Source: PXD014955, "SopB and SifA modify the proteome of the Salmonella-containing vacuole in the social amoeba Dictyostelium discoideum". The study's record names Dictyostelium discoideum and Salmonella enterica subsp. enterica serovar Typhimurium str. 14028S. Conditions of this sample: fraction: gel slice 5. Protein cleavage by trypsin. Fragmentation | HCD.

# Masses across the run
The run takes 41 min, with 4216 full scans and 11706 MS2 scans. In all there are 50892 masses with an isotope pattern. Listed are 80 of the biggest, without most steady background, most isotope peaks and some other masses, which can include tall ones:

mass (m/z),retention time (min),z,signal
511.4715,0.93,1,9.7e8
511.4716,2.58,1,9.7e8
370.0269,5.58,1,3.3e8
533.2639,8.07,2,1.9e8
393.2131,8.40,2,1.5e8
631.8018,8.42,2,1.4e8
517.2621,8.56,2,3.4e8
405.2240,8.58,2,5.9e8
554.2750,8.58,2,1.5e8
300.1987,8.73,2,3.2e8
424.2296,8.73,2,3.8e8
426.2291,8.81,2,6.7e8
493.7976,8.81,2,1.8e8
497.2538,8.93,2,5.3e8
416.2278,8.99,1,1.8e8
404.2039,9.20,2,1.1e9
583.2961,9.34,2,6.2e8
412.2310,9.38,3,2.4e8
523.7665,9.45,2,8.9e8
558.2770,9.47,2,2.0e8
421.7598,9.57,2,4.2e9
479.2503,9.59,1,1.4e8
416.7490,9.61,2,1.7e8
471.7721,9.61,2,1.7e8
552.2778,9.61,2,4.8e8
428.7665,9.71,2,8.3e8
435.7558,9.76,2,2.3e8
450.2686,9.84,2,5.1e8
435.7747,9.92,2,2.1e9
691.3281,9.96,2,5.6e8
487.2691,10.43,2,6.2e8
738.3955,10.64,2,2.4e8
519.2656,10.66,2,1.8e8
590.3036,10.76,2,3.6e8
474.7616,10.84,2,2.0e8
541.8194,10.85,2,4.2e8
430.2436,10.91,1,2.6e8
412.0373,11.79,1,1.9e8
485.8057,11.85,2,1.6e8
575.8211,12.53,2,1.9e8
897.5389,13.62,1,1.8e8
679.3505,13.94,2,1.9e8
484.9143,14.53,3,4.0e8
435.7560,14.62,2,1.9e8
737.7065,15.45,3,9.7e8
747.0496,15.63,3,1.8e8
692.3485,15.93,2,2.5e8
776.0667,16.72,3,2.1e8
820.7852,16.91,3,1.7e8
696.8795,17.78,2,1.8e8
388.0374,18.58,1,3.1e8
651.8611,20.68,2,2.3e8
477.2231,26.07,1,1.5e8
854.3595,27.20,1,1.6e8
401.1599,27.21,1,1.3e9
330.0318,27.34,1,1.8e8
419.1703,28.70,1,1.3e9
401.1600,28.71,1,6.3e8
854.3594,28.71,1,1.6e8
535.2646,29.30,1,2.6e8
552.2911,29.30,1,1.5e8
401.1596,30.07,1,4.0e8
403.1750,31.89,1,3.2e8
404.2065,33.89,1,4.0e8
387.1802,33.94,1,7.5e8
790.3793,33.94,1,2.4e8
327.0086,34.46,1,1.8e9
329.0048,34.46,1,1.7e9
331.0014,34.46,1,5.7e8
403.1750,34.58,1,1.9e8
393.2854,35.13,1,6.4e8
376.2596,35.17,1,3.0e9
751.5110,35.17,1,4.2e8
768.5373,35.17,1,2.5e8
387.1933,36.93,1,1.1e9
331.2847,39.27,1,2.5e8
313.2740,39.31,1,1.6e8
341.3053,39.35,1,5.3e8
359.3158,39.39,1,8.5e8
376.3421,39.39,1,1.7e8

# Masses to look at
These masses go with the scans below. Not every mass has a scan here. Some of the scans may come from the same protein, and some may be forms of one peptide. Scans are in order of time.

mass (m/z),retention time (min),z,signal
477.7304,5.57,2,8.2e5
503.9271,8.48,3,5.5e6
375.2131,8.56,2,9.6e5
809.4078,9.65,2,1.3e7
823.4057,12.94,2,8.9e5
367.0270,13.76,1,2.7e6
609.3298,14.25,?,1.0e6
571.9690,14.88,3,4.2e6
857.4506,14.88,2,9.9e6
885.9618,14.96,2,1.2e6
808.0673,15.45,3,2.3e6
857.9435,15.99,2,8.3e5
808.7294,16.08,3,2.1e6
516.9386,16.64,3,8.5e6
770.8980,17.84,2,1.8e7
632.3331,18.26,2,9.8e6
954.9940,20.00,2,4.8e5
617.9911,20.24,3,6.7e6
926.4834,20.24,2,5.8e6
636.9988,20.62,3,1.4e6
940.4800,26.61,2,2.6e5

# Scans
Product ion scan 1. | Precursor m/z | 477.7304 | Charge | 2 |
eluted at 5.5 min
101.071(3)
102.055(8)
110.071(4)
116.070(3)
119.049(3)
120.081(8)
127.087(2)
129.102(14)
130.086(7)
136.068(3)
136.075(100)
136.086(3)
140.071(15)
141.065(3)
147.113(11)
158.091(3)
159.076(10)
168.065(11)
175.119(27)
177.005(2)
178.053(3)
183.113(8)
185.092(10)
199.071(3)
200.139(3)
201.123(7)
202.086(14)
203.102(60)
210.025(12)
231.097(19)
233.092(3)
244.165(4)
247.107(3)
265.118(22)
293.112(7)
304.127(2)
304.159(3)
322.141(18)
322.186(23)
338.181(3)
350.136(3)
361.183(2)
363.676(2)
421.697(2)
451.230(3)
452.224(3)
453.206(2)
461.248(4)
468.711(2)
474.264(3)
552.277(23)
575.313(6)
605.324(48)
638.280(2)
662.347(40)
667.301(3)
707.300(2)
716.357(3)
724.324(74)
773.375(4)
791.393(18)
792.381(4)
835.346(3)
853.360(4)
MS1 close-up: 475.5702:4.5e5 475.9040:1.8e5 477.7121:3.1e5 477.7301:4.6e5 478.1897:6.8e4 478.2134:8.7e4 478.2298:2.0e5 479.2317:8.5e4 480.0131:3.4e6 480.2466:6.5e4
Identified fragments: 175.119 = y1 +R, 361.183 = y2 +E[Carbamidomethyl], 474.264 = y3 +I, 575.313 = y4 +T, 662.347 = y5 +S, 791.393 = y6 +E, 293.112 = b2 +YE, 158.091 = y1-NH3, 773.375 = y6-H2O, 265.118 = a2, 102.055 = Imm-E, 136.075 = Imm-Y
Plausible peptides:
  YESTIE[Carbamidomethyl]R (75%)

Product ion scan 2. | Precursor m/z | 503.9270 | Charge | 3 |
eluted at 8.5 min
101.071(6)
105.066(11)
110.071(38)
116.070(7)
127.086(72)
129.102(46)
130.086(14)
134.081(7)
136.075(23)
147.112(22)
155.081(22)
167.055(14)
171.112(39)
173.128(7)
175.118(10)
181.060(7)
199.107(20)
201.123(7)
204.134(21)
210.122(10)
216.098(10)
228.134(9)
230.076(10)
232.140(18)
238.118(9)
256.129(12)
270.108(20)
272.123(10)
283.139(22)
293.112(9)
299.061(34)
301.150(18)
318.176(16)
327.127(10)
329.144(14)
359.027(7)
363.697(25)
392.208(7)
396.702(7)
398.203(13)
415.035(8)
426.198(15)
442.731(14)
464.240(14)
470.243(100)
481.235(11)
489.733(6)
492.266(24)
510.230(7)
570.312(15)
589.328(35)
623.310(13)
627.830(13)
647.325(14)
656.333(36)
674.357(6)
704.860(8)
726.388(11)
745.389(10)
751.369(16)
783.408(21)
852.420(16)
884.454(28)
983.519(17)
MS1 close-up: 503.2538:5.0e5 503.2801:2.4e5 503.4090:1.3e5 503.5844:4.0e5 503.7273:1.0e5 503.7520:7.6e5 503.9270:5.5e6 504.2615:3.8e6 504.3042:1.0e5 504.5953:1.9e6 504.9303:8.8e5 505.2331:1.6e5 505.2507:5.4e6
Identified fragments: 147.112 = y1 +K, 204.134 = y2 +G, 318.176 = y3 +N, 589.328 = y6 +GTI, 726.388 = y7 +H, 363.697 = y7²⁺, 783.408 = y8 +G, 392.208 = y8²⁺, 884.454 = y9 +T, 442.731 = y9²⁺, 983.519 = y10 +V, 492.266 = y10²⁺, 570.312 = y12²⁺ +GV, 656.333 = y14²⁺ +GD, 704.860 = y15²⁺ +P, 470.243 = y15³⁺, 199.107 = b2 +TP, 256.129 = b3 +G, 489.733 = b11²⁺, 129.102 = y1-H2O, 130.086 = y1-NH3, 301.150 = y3-NH3, 647.325 = y14-H2O²⁺, 238.118 = b3-H2O, 171.112 = a2, 228.134 = a3, 127.086 = internal-PG-CO, 155.081 = internal-PG, 173.128 = internal-VT-CO, 201.123 = internal-VT, 230.076 = internal-GDG, 270.108 = internal-PGD, 272.123 = internal-DGV, 327.127 = internal-PGDG, 329.144 = internal-GDGV, 426.198 = internal-PGDGV, 110.071 = Imm-H
Plausible peptides:
  TPGDGVVTGHGTINGK (99%)

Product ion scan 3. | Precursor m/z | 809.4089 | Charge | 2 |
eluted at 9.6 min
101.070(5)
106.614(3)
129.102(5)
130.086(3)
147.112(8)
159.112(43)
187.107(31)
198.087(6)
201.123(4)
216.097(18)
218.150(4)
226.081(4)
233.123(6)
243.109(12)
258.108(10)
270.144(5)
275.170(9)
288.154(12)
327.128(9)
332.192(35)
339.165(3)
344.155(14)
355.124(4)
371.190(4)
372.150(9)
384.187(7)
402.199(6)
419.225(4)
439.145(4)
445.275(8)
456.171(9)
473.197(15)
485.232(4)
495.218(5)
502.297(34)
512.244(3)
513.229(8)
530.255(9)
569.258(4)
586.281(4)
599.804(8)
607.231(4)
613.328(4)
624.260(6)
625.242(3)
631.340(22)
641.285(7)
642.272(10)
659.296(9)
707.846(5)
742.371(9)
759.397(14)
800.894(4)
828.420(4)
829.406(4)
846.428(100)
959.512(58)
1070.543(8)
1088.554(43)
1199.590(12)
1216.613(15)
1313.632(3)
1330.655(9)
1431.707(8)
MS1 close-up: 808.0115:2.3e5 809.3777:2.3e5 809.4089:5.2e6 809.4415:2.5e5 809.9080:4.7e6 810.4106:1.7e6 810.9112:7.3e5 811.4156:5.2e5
Identified fragments: 147.112 = y1 +K, 218.150 = y2 +A, 275.170 = y3 +G, 332.192 = y4 +G, 445.275 = y5 +L, 502.297 = y6 +G, 631.340 = y7 +E, 759.397 = y8 +Q, 846.428 = y9 +S, 959.512 = y10 +I, 1088.554 = y11 +E, 1216.613 = y12 +Q, 1330.655 = y13 +N, 1431.707 = y14 +T, 187.107 = b2 +SV, 288.154 = b3 +T, 402.199 = b4 +N, 530.255 = b5 +Q, 659.296 = b6 +E, 129.102 = y1-H2O, 130.086 = y1-NH3, 201.123 = y2-NH3, 613.328 = y7-H2O, 742.371 = y8-NH3, 828.420 = y9-H2O, 829.406 = y9-NH3, 1070.543 = y11-H2O, 1199.590 = y12-NH3, 599.804 = y12-H2O²⁺, 1313.632 = y13-NH3, 707.846 = y14-NH3²⁺, 270.144 = b3-H2O, 384.187 = b4-H2O, 512.244 = b5-H2O, 513.229 = b5-NH3, 641.285 = b6-H2O, 642.272 = b6-NH3, 159.112 = a2, 800.894 = prec-NH3²⁺, 198.087 = internal-TN-H2O, 216.097 = internal-TN, 243.109 = internal-NQ, 258.108 = internal-QE, 344.155 = internal-TNQ, 371.190 = internal-QEI, 372.150 = internal-NQE, 473.197 = internal-TNQE, 485.232 = internal-NQEI, 101.070 = Imm-Q
Plausible peptides:
  SVTNQEISQEGLGGAK (99%)

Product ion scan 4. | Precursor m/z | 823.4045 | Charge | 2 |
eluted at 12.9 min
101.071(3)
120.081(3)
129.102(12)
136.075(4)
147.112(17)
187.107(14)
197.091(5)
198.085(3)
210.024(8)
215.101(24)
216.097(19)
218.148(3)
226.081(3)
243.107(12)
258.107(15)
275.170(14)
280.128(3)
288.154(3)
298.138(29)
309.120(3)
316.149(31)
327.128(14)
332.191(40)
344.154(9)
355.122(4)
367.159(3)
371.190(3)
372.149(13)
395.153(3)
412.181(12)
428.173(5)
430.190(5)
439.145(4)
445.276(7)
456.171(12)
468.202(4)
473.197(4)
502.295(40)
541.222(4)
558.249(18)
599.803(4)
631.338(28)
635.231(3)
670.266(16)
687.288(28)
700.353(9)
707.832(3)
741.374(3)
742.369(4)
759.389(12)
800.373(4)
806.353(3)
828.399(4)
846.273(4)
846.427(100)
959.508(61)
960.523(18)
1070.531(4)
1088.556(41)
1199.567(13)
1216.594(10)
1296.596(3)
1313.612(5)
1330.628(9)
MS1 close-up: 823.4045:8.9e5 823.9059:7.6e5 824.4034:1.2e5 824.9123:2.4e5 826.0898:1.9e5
Compared with scan 3, the neutral mass is about 27.99 Da heavier. Recurring here: that scan's y4, y5, y6, y7, y8, y9, y10 and y11. Shifted by that mass: that scan's b2 to 215.101, b3 to 316.149, b4 to 430.190, b5 to 558.249, b6 to 687.288.
Identified fragments: 147.112 = y1 +K, 218.148 = y2 +A, 275.170 = y3 +G, 332.191 = y4 +G, 445.276 = y5 +L, 502.295 = y6 +G, 631.338 = y7 +E, 759.389 = y8 +Q, 846.427 = y9 +S, 959.508 = y10 +I, 1088.556 = y11 +E, 215.101 = b2 +[Formyl]-SV, 316.149 = b3 +T, 430.190 = b4 +N, 558.249 = b5 +Q, 687.288 = b6 +E, 800.373 = b7 +I, 129.102 = y1-H2O, 742.369 = y8-NH3, 1070.531 = y11-H2O, 599.803 = y12-H2O²⁺, 1313.612 = y13-NH3, 707.832 = y14-NH3²⁺, 197.091 = b2-H2O, 298.138 = b3-H2O, 412.181 = b4-H2O, 541.222 = b5-NH3, 670.266 = b6-NH3, 1296.596 = b12-H2O, 187.107 = a2, 288.154 = a3, 198.085 = internal-TN-H2O, 216.097 = internal-TN, 243.107 = internal-NQ, 258.107 = internal-QE, 344.154 = internal-TNQ, 371.190 = internal-QEI, 372.149 = internal-NQE, 473.197 = internal-TNQE, 101.071 = Imm-Q
Plausible peptides:
  [Formyl]-SVTNQEISQEGLGGAK (65%)
  S[Formyl]VTNQEISQEGLGGAK (20%)
The fragments leave the site open.

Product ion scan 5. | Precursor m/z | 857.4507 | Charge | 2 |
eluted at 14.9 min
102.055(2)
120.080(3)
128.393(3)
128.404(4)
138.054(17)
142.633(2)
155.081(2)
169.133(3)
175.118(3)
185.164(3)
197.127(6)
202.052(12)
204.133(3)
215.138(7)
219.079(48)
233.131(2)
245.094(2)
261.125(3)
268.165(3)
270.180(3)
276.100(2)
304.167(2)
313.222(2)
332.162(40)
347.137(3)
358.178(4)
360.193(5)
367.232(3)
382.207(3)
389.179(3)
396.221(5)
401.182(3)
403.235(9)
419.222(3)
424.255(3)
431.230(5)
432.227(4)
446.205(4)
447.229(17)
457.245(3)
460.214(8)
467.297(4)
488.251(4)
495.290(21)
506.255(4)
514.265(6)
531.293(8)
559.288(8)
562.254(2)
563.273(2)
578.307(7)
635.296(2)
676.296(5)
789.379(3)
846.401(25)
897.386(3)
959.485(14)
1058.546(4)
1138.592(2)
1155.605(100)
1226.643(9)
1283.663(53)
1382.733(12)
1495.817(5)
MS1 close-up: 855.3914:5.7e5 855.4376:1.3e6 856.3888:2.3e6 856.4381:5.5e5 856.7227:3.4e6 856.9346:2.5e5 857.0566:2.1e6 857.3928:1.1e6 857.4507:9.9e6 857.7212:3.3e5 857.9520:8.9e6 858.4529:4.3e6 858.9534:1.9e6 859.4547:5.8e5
Identified fragments: 175.118 = y1 +R, 360.193 = y4 +GGA, 447.229 = y5 +S, 562.254 = y6 +D, 676.296 = y7 +N, 789.379 = y8 +L, 846.401 = y9 +G, 959.485 = y10 +I, 1058.546 = y11 +V, 1155.605 = y12 +P, 578.307 = y12²⁺, 1226.643 = y13 +A, 1283.663 = y14 +G, 1382.733 = y15 +V, 1495.817 = y16 +L, 219.079 = b2 +AM[Oxidation], 332.162 = b3 +L, 431.230 = b4 +V, 488.251 = b5 +G, 559.288 = b6 +A, 155.081 = b2-CH4SO, 268.165 = b3-CH4SO, 367.232 = b4-CH4SO, 424.255 = b5-CH4SO, 495.290 = b6-CH4SO, 304.167 = a3, 403.235 = a4, 531.293 = a6, 169.133 = internal-PV-CO, 197.127 = internal-PV, 233.131 = internal-M[Oxidation]L-CO, 261.125 = internal-M[Oxidation]L, 270.180 = internal-LVG
Plausible peptides:
  AM[Oxidation]LVGAPVIGLNDSGGAR (99%)

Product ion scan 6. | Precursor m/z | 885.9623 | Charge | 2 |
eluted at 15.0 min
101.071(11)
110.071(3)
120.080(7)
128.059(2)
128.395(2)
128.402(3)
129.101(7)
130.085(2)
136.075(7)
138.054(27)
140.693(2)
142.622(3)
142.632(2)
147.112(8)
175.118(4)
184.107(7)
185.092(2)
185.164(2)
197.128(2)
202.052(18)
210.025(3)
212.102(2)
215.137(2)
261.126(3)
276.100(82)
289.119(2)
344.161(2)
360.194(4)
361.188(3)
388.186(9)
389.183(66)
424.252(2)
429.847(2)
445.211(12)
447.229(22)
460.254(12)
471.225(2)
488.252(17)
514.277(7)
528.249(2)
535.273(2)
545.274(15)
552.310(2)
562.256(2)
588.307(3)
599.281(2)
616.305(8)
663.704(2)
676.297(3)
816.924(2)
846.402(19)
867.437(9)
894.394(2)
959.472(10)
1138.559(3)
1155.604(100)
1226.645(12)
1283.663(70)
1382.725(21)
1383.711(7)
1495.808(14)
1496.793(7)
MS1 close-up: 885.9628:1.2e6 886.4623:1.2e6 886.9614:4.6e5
Relative to scan 5, this peptide measures about 57.02 Da heavier. Recurring here: that scan's y7, y9, y10, y12, y13, y14, y15 and y16. Shifted by that mass: that scan's b2 to 276.100, b3 to 389.183, b4 to 488.252, b5 to 545.274, b6 to 616.305.
Identified fragments: 175.118 = y1 +R, 360.194 = y4 +GGA, 447.229 = y5 +S, 562.256 = y6 +D, 676.297 = y7 +N, 846.402 = y9 +GL, 959.472 = y10 +I, 1155.604 = y12 +PV, 1226.645 = y13 +A, 1283.663 = y14 +G, 1382.725 = y15 +V, 1495.808 = y16 +L, 276.100 = b2 +[Carbamidomethyl]-AM[Oxidation], 389.183 = b3 +L, 488.252 = b4 +V, 545.274 = b5 +G, 616.305 = b6 +A, 212.102 = b2-CH4SO, 424.252 = b4-CH4SO, 552.310 = b6-CH4SO, 101.071 = a1, 361.188 = a3, 460.254 = a4, 197.128 = internal-PV, 261.126 = internal-M[Oxidation]L
Plausible peptides:
  [Carbamidomethyl]-AM[Oxidation]LVGAPVIGLNDSGGAR (85%)

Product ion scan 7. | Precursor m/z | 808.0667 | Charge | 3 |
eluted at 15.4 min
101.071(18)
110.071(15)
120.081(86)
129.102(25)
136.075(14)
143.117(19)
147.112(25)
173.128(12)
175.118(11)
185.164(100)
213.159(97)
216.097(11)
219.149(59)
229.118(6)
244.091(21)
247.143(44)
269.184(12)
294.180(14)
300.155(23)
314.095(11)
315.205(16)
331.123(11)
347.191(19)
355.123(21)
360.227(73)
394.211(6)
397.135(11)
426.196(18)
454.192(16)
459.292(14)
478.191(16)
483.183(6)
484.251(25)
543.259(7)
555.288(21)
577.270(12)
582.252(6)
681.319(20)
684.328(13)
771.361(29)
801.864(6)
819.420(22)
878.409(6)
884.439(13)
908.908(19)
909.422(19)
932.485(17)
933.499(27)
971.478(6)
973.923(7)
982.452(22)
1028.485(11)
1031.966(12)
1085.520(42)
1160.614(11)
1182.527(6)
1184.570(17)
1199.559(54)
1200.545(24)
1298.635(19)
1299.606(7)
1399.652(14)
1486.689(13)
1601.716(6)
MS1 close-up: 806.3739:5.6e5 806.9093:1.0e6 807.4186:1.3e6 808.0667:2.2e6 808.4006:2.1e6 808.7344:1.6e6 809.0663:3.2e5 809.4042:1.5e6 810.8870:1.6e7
Identified fragments: 147.112 = y1 +K, 347.191 = y3 +AE, 484.251 = y4 +H, 555.288 = y5 +A, 684.328 = y6 +E, 771.361 = y7 +S, 884.439 = y8 +L, 971.478 = y9 +S, 1028.485 = y10 +G, 1085.520 = y11 +G, 543.259 = y11²⁺, 1199.559 = y12 +N, 1298.635 = y13 +V, 1486.689 = y15 +ST, 1601.716 = y16 +D, 908.908 = y18²⁺ +SQ, 982.452 = y19²⁺ +F, 213.159 = b2 +LV, 360.227 = b3 +F, 459.292 = b4 +V, 129.102 = y1-H2O, 1182.527 = y12-NH3, 973.923 = y19-NH3²⁺, 185.164 = a2, 216.097 = internal-SQ, 219.149 = internal-VF-CO, 244.091 = internal-QD, 247.143 = internal-VF, 331.123 = internal-SQD, 394.211 = internal-FVF, 478.191 = internal-FSQD, 101.071 = Imm-Q, 110.071 = Imm-H, 120.081 = Imm-F
Plausible peptides:
  LVFVFSQDSTVNGGSLSEAHAEK (99%)

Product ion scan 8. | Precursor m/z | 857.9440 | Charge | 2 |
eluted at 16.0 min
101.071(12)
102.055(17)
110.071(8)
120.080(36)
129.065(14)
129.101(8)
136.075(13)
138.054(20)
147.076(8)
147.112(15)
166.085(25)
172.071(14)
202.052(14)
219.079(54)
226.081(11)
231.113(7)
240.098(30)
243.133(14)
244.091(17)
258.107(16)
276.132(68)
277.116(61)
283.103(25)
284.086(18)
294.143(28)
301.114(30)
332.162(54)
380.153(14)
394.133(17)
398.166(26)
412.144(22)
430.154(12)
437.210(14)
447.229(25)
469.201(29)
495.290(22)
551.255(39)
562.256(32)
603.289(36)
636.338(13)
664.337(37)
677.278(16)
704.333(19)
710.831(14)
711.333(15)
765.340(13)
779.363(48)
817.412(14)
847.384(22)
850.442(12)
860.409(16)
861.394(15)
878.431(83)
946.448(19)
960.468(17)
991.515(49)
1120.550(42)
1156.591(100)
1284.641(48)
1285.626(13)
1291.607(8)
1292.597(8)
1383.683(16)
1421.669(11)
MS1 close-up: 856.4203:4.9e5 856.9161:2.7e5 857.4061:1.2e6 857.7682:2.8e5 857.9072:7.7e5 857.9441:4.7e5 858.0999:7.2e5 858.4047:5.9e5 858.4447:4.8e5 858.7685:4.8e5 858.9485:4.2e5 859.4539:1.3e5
Relative to scan 5, this peptide measures about 0.99 Da heavier. Recurring here: that scan's b2, b3, y5 and y6. Shifted by that mass: scan 5's y7 to 677.278, y9 to 847.384, y10 to 960.468, y12 to 1156.591, y14 to 1284.641.
Identified fragments: 447.229 = y5, 562.256 = y6 +D, 677.278 = y7 +N[Deamidated], 847.384 = y9 +GL, 960.468 = y10 +I, 1156.591 = y12 +PV, 1284.641 = y14 +GA, 219.079 = b2 +AM[Oxidation], 332.162 = b3 +L, 495.290 = b6-CH4SO
Plausible peptides:
  AM[Oxidation]LVGAPVIGLN[Deamidated]DSGGAR (99%)

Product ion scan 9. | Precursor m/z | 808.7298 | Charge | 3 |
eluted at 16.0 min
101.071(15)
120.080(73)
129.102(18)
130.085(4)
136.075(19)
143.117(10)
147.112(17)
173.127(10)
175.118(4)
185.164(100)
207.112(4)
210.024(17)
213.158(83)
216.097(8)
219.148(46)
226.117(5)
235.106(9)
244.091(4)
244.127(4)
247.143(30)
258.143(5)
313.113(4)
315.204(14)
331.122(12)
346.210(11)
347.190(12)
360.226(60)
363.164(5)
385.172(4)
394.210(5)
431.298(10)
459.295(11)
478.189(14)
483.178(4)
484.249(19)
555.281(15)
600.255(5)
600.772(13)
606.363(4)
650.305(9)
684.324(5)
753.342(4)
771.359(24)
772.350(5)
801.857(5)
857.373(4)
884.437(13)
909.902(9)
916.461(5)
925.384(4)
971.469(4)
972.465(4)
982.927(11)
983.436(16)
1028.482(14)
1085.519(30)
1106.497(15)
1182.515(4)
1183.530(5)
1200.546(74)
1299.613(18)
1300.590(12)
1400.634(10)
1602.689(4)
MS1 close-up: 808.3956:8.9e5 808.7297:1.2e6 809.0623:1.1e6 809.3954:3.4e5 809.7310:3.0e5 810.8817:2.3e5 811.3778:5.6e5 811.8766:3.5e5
Identified fragments: 147.112 = y1 +K, 347.190 = y3 +AE, 484.249 = y4 +H, 555.281 = y5 +A, 684.324 = y6 +E, 771.359 = y7 +S, 884.437 = y8 +L, 971.469 = y9 +S, 1028.482 = y10 +G, 1085.519 = y11 +G, 1200.546 = y12 +N[Deamidated], 600.772 = y12²⁺, 1299.613 = y13 +V, 650.305 = y13²⁺, 1400.634 = y14 +T, 1602.689 = y16 +DS, 801.857 = y16²⁺, 982.927 = y19²⁺ +FSQ, 213.158 = b2 +LV, 360.226 = b3 +F, 459.295 = b4 +V, 606.363 = b5 +F, 129.102 = y1-H2O, 130.085 = y1-NH3, 258.143 = y2-H2O, 753.342 = y7-H2O, 1182.515 = y12-H2O, 1183.530 = y12-NH3, 857.373 = y17-NH3²⁺, 185.164 = a2, 431.298 = a4, 207.112 = internal-FS-CO, 216.097 = internal-SQ, 219.148 = internal-VF-CO, 235.106 = internal-FS, 244.091 = internal-QD, 247.143 = internal-VF, 313.113 = internal-SQD-H2O, 331.122 = internal-SQD, 346.210 = internal-VFV, 363.164 = internal-FSQ, 394.210 = internal-FVF, 478.189 = internal-FSQD, 101.071 = Imm-Q, 120.080 = Imm-F, 972.465 = y9 13C, 983.436 = y19²⁺ 13C
Plausible peptides:
  LVFVFSQDSTVN[Deamidated]GGSLSEAHAEK via the M+1 peak (90%)

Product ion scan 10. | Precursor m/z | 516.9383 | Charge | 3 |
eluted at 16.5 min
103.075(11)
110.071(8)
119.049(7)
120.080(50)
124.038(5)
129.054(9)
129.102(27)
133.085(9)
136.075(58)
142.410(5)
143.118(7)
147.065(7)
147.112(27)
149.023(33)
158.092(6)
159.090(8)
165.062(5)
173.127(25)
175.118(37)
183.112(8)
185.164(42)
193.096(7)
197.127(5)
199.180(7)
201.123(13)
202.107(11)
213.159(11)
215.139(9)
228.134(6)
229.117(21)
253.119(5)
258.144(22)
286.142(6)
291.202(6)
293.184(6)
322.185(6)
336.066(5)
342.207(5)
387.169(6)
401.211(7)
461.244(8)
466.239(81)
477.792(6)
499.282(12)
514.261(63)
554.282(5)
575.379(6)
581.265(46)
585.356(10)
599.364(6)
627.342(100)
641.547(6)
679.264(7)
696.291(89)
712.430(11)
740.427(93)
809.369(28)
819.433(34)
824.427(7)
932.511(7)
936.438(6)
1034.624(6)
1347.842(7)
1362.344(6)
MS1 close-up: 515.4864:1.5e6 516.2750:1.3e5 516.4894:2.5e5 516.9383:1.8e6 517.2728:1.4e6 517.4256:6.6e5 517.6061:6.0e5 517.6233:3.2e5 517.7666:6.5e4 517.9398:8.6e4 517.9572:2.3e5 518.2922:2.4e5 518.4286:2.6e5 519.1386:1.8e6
Identified fragments: 175.118 = y1 +R, 322.185 = y2 +F, 466.239 = y4 +GS, 581.265 = y5 +D, 696.291 = y6 +D, 809.369 = y7 +L, 514.261 = b4, 627.342 = b5 +L, 740.427 = b6 +L, 158.092 = y1-NH3, 679.264 = y6-NH3, 712.430 = a6, 201.123 = internal-LD-CO, 229.117 = internal-LD, 120.080 = Imm-F
Plausible peptides:
  ERLDLLLDDGSFR (99%)

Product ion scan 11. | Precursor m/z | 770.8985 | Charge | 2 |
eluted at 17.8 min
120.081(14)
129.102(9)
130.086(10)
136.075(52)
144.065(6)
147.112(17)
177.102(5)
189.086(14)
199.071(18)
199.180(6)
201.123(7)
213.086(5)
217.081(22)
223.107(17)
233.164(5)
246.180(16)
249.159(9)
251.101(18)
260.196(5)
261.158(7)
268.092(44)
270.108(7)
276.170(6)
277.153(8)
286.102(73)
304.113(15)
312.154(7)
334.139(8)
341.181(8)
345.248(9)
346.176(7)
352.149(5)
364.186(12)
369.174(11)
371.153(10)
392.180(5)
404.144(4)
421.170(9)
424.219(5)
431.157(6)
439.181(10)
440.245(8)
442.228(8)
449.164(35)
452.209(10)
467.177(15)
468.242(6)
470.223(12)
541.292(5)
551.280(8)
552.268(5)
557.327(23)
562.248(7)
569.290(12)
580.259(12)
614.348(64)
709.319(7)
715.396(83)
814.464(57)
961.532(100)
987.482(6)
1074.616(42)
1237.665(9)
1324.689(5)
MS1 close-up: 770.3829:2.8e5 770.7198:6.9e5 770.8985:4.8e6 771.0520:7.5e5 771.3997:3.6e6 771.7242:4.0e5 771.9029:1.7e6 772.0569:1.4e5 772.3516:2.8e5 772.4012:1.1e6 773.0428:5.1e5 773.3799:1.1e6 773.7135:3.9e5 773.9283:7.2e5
Identified fragments: 147.112 = y1 +K, 246.180 = y2 +V, 345.248 = y3 +V, 557.327 = y5 +PD, 614.348 = y6 +G, 715.396 = y7 +T, 814.464 = y8 +V, 961.532 = y9 +F, 1074.616 = y10 +L, 217.081 = b2 +DT, 304.113 = b3 +S, 467.177 = b4 +Y, 580.259 = b5 +L, 129.102 = y1-H2O, 130.086 = y1-NH3, 199.071 = b2-H2O, 286.102 = b3-H2O, 449.164 = b4-H2O, 562.248 = b5-H2O, 709.319 = b6-H2O, 189.086 = a2, 439.181 = a4, 552.268 = a5, 201.123 = internal-VT, 213.086 = internal-PD, 223.107 = internal-SY-CO, 233.164 = internal-LF-CO, 249.159 = internal-YL-CO, 251.101 = internal-SY, 261.158 = internal-LF, 270.108 = internal-GPD, 277.153 = internal-YL, 312.154 = internal-PDV, 334.139 = internal-TSY-H2O, 346.176 = internal-SYL-H2O, 352.149 = internal-TSY, 364.186 = internal-SYL, 369.174 = internal-GPDV, 371.153 = internal-TGPD, 424.219 = internal-YLF, 120.081 = Imm-F, 136.075 = Imm-Y
Plausible peptides:
  DTSYLFVTGPDVVK (99%)

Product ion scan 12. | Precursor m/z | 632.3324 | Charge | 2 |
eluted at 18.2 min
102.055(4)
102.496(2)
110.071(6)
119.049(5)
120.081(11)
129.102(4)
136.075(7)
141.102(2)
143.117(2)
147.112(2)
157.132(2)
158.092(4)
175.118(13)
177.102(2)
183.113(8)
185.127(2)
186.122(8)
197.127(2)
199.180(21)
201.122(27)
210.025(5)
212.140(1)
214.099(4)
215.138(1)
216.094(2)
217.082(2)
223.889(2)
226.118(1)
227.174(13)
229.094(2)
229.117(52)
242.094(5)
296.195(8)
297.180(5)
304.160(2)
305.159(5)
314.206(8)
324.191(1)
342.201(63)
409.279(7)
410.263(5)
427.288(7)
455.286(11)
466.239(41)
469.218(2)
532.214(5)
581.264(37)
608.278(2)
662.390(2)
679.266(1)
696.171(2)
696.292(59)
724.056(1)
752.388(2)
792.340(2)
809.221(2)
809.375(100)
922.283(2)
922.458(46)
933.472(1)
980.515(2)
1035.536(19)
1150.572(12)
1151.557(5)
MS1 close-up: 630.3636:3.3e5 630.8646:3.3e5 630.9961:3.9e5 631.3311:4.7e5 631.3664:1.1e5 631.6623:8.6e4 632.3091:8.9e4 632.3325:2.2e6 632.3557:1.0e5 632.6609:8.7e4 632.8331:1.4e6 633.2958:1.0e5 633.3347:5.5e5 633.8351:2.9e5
Compared with scan 10, this peptide measures about 285.14 Da lighter. Recurring here: scan 10's y1, y4, y5, y6 and y7. Moved by the same mass: that scan's b4 to 229.117 (b2 here), b5 to 342.201 (b3 here), b6 to 455.286 (b4 here).
Identified fragments: 175.118 = y1 +R, 466.239 = y4 +GSF, 581.264 = y5 +D, 696.292 = y6 +D, 809.375 = y7 +L, 922.458 = y8 +L, 1035.536 = y9 +L, 1150.572 = y10 +D, 229.117 = b2 +LD, 342.201 = b3 +L, 455.286 = b4 +L, 158.092 = y1-NH3, 305.159 = y2-NH3, 679.266 = y6-NH3, 324.191 = b3-H2O, 201.122 = a2, 314.206 = a3, 427.288 = a4, 199.180 = internal-LL-CO, 227.174 = internal-LL, 120.081 = Imm-F
Plausible peptides:
  LDLLLDDGSFR (99%)

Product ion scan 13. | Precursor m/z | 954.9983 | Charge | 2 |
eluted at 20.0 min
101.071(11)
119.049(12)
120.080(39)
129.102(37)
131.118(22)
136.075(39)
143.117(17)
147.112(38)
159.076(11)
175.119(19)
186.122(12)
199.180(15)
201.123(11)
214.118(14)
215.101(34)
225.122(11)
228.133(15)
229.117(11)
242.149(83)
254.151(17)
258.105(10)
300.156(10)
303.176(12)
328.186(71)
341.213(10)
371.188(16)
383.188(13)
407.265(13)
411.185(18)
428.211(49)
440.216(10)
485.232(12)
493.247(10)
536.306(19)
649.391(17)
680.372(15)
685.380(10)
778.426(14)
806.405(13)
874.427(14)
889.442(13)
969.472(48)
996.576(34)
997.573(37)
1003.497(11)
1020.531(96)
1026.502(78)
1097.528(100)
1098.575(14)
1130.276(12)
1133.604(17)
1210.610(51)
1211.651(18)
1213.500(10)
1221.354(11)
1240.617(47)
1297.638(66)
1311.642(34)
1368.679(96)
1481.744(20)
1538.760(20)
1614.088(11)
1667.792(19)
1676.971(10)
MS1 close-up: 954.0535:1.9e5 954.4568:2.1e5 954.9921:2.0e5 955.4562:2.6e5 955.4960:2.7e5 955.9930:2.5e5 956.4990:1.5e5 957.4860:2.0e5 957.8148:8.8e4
Identified fragments: 175.119 = y1 +R, 303.176 = y2 +Q, 806.405 = y6, 969.472 = y7 +Y, 1026.502 = y8 +G, 1097.528 = y9 +A, 1210.610 = y10 +L, 1297.638 = y11 +S, 1368.679 = y12 +A, 1481.744 = y13 +I, 1538.760 = y14 +G, 242.149 = b2 +IQ, 371.188 = b3 +E, 428.211 = b4 +G, 889.442 = y16-H2O²⁺, 225.122 = b2-NH3, 411.185 = b4-NH3, 159.076 = internal-AS, 201.123 = internal-SL, 258.105 = internal-QE, 300.156 = internal-EGI, 101.071 = Imm-Q, 120.080 = Imm-F, 136.075 = Imm-Y
Plausible peptides:
  IQEGIASLAGYAE[Carbamidomethyl]VFQR (70%)

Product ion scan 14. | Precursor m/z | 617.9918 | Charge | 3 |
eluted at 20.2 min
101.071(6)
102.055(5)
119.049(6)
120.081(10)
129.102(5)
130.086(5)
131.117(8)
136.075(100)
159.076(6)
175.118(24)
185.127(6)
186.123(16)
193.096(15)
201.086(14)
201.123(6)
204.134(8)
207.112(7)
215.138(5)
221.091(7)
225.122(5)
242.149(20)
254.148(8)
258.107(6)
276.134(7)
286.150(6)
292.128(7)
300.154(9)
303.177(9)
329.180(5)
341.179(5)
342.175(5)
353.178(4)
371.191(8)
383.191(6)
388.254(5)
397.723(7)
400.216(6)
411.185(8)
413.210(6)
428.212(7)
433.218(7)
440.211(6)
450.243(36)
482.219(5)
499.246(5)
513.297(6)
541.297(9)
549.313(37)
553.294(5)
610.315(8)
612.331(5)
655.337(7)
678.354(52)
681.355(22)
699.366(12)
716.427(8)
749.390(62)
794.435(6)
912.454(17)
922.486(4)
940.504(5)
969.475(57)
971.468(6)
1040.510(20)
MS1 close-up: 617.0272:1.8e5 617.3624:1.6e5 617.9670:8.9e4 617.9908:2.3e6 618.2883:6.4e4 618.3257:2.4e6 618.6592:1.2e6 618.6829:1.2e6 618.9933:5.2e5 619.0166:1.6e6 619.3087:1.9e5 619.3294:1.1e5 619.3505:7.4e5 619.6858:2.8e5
Identified fragments: 175.118 = y1 +R, 303.177 = y2 +Q, 450.243 = y3 +F, 549.313 = y4 +V, 678.354 = y5 +E, 749.390 = y6 +A, 912.454 = y7 +Y, 969.475 = y8 +G, 1040.510 = y9 +A, 242.149 = b2 +IQ, 371.191 = b3 +E, 428.212 = b4 +G, 541.297 = b5 +I, 612.331 = b6 +A, 699.366 = b7 +S, 940.504 = b10 +LAG, 286.150 = y2-NH3, 433.218 = y3-NH3, 225.122 = b2-NH3, 353.178 = b3-H2O, 411.185 = b4-NH3, 681.355 = b7-H2O, 794.435 = b8-H2O, 400.216 = a4, 513.297 = a5, 159.076 = internal-AS, 185.127 = internal-IA, 193.096 = internal-GY-CO, 201.086 = internal-AE, 201.123 = internal-SL, 221.091 = internal-GY, 258.107 = internal-QE, 276.134 = internal-FQ, 292.128 = internal-AGY, 300.154 = internal-EGI, 329.180 = internal-GIAS, 101.071 = Imm-Q, 102.055 = Imm-E, 120.081 = Imm-F, 136.075 = Imm-Y
Plausible peptides:
  IQEGIASLAGYAEVFQR (99%)

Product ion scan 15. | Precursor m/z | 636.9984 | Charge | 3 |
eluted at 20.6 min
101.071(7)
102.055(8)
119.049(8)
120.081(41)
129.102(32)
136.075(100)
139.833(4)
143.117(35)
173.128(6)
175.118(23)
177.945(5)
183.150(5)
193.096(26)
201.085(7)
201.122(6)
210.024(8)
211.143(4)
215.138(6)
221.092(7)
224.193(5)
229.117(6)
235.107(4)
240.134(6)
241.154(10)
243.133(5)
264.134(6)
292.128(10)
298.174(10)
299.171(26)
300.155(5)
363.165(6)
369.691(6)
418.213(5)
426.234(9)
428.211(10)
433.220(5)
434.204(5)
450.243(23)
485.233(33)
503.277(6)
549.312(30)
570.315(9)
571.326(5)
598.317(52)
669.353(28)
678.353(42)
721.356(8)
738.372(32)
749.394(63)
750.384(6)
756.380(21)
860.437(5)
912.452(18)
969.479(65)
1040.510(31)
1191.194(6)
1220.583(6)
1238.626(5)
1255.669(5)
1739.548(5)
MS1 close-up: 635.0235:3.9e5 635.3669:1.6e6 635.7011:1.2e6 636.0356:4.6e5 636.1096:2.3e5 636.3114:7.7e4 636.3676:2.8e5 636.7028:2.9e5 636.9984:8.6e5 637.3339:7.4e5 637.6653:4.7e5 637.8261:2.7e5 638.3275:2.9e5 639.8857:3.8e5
Against scan 14, this peptide measures about 57.02 Da heavier. Shared peaks include scan 14's y1, y3, y4, y5, y6, y7, y8 and y9. Moved by the same mass: scan 14's b2 to 299.171, b3 to 428.211, b4 to 485.233, b5 to 598.317, b6 to 669.353.
Identified fragments: 175.118 = y1 +R, 450.243 = y3 +FQ, 549.312 = y4 +V, 678.353 = y5 +E, 749.394 = y6 +A, 912.452 = y7 +Y, 969.479 = y8 +G, 1040.510 = y9 +A, 299.171 = b2 +[Carbamidomethyl]-IQ, 428.211 = b3 +E, 485.233 = b4 +G, 598.317 = b5 +I, 669.353 = b6 +A, 756.380 = b7 +S, 433.220 = y3-NH3, 738.372 = b7-H2O, 143.117 = a1, 173.128 = internal-SL-CO, 193.096 = internal-GY-CO, 201.085 = internal-AE, 201.122 = internal-SL, 221.092 = internal-GY, 229.117 = internal-EV, 235.107 = internal-YA, 292.128 = internal-AGY, 300.155 = internal-EGI, 363.165 = internal-AGYA, 101.071 = Imm-Q, 102.055 = Imm-E, 120.081 = Imm-F, 136.075 = Imm-Y
Plausible peptides:
  [Carbamidomethyl]-IQEGIASLAGYAEVFQR (75%)

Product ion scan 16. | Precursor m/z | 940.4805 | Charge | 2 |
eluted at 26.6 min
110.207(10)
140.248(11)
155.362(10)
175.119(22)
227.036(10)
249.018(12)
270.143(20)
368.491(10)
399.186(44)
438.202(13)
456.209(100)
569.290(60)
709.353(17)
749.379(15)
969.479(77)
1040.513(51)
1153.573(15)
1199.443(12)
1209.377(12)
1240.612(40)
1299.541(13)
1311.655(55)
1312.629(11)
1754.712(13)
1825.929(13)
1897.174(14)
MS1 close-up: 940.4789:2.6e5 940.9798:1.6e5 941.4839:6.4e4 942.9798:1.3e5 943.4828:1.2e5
Against scan 14, this peptide measures about 27.99 Da heavier. Shared peaks include scan 14's y1, y6, y8 and y9. Shifted by that mass: scan 14's b2 to 270.143, b3 to 399.186, b4 to 456.209, b5 to 569.290.
Identified fragments: 175.119 = y1 +R, 749.379 = y6, 969.479 = y8 +GY, 1040.513 = y9 +A, 1240.612 = y11 +SL, 1311.655 = y12 +A, 270.143 = b2 +[Formyl]-IQ, 399.186 = b3 +E, 456.209 = b4 +G, 569.290 = b5 +I, 438.202 = b4-H2O, 709.353 = b7-H2O
Plausible peptides:
  [Formyl]-IQEGIASLAGYAEVFQR (90%)

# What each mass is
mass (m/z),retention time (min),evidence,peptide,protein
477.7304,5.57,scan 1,YESTIE[Carbamidomethyl]R (uncertain),"pccB, if the peptide is right"
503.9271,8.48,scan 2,TPGDGVVTGHGTINGK,pccB
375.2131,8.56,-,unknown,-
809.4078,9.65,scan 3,SVTNQEISQEGLGGAK,pccB
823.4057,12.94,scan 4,[Formyl]-SVTNQEISQEGLGGAK (site uncertain),pccB
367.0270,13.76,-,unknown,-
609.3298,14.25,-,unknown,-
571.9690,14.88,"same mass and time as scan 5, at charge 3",AM[Oxidation]LVGAPVIGLNDSGGAR,pccB
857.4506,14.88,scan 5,AM[Oxidation]LVGAPVIGLNDSGGAR,pccB
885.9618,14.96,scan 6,[Carbamidomethyl]-AM[Oxidation]LVGAPVIGLNDSGGAR,pccB
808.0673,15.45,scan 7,LVFVFSQDSTVNGGSLSEAHAEK,pccB
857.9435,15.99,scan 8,AM[Oxidation]LVGAPVIGLN[Deamidated]DSGGAR,pccB
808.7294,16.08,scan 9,LVFVFSQDSTVN[Deamidated]GGSLSEAHAEK via the M+1 peak,pccB
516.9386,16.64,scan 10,ERLDLLLDDGSFR,pccB
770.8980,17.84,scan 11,DTSYLFVTGPDVVK,pccB
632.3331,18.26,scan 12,LDLLLDDGSFR,pccB
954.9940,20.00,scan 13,IQEGIASLAGYAE[Carbamidomethyl]VFQR (uncertain),"pccB, if the peptide is right"
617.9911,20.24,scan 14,IQEGIASLAGYAEVFQR,pccB
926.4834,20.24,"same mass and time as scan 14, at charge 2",IQEGIASLAGYAEVFQR,pccB
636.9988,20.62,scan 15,[Carbamidomethyl]-IQEGIASLAGYAEVFQR (uncertain),"pccB, if the peptide is right"
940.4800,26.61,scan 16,[Formyl]-IQEGIASLAGYAEVFQR,pccB

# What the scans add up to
- Scans 2, 3, 4, 5, 6, 7, 8, 9, 10, 11, 12, 14 and 16: 8 peptides of Propionyl-CoA carboxylase beta chain, mitochondrial (pccB, Q8T131). These scans cover residues 87-99, 117-155, 163-197 and 234-263 of its 553 residues. Scans 1, 13 and 15 may belong here too.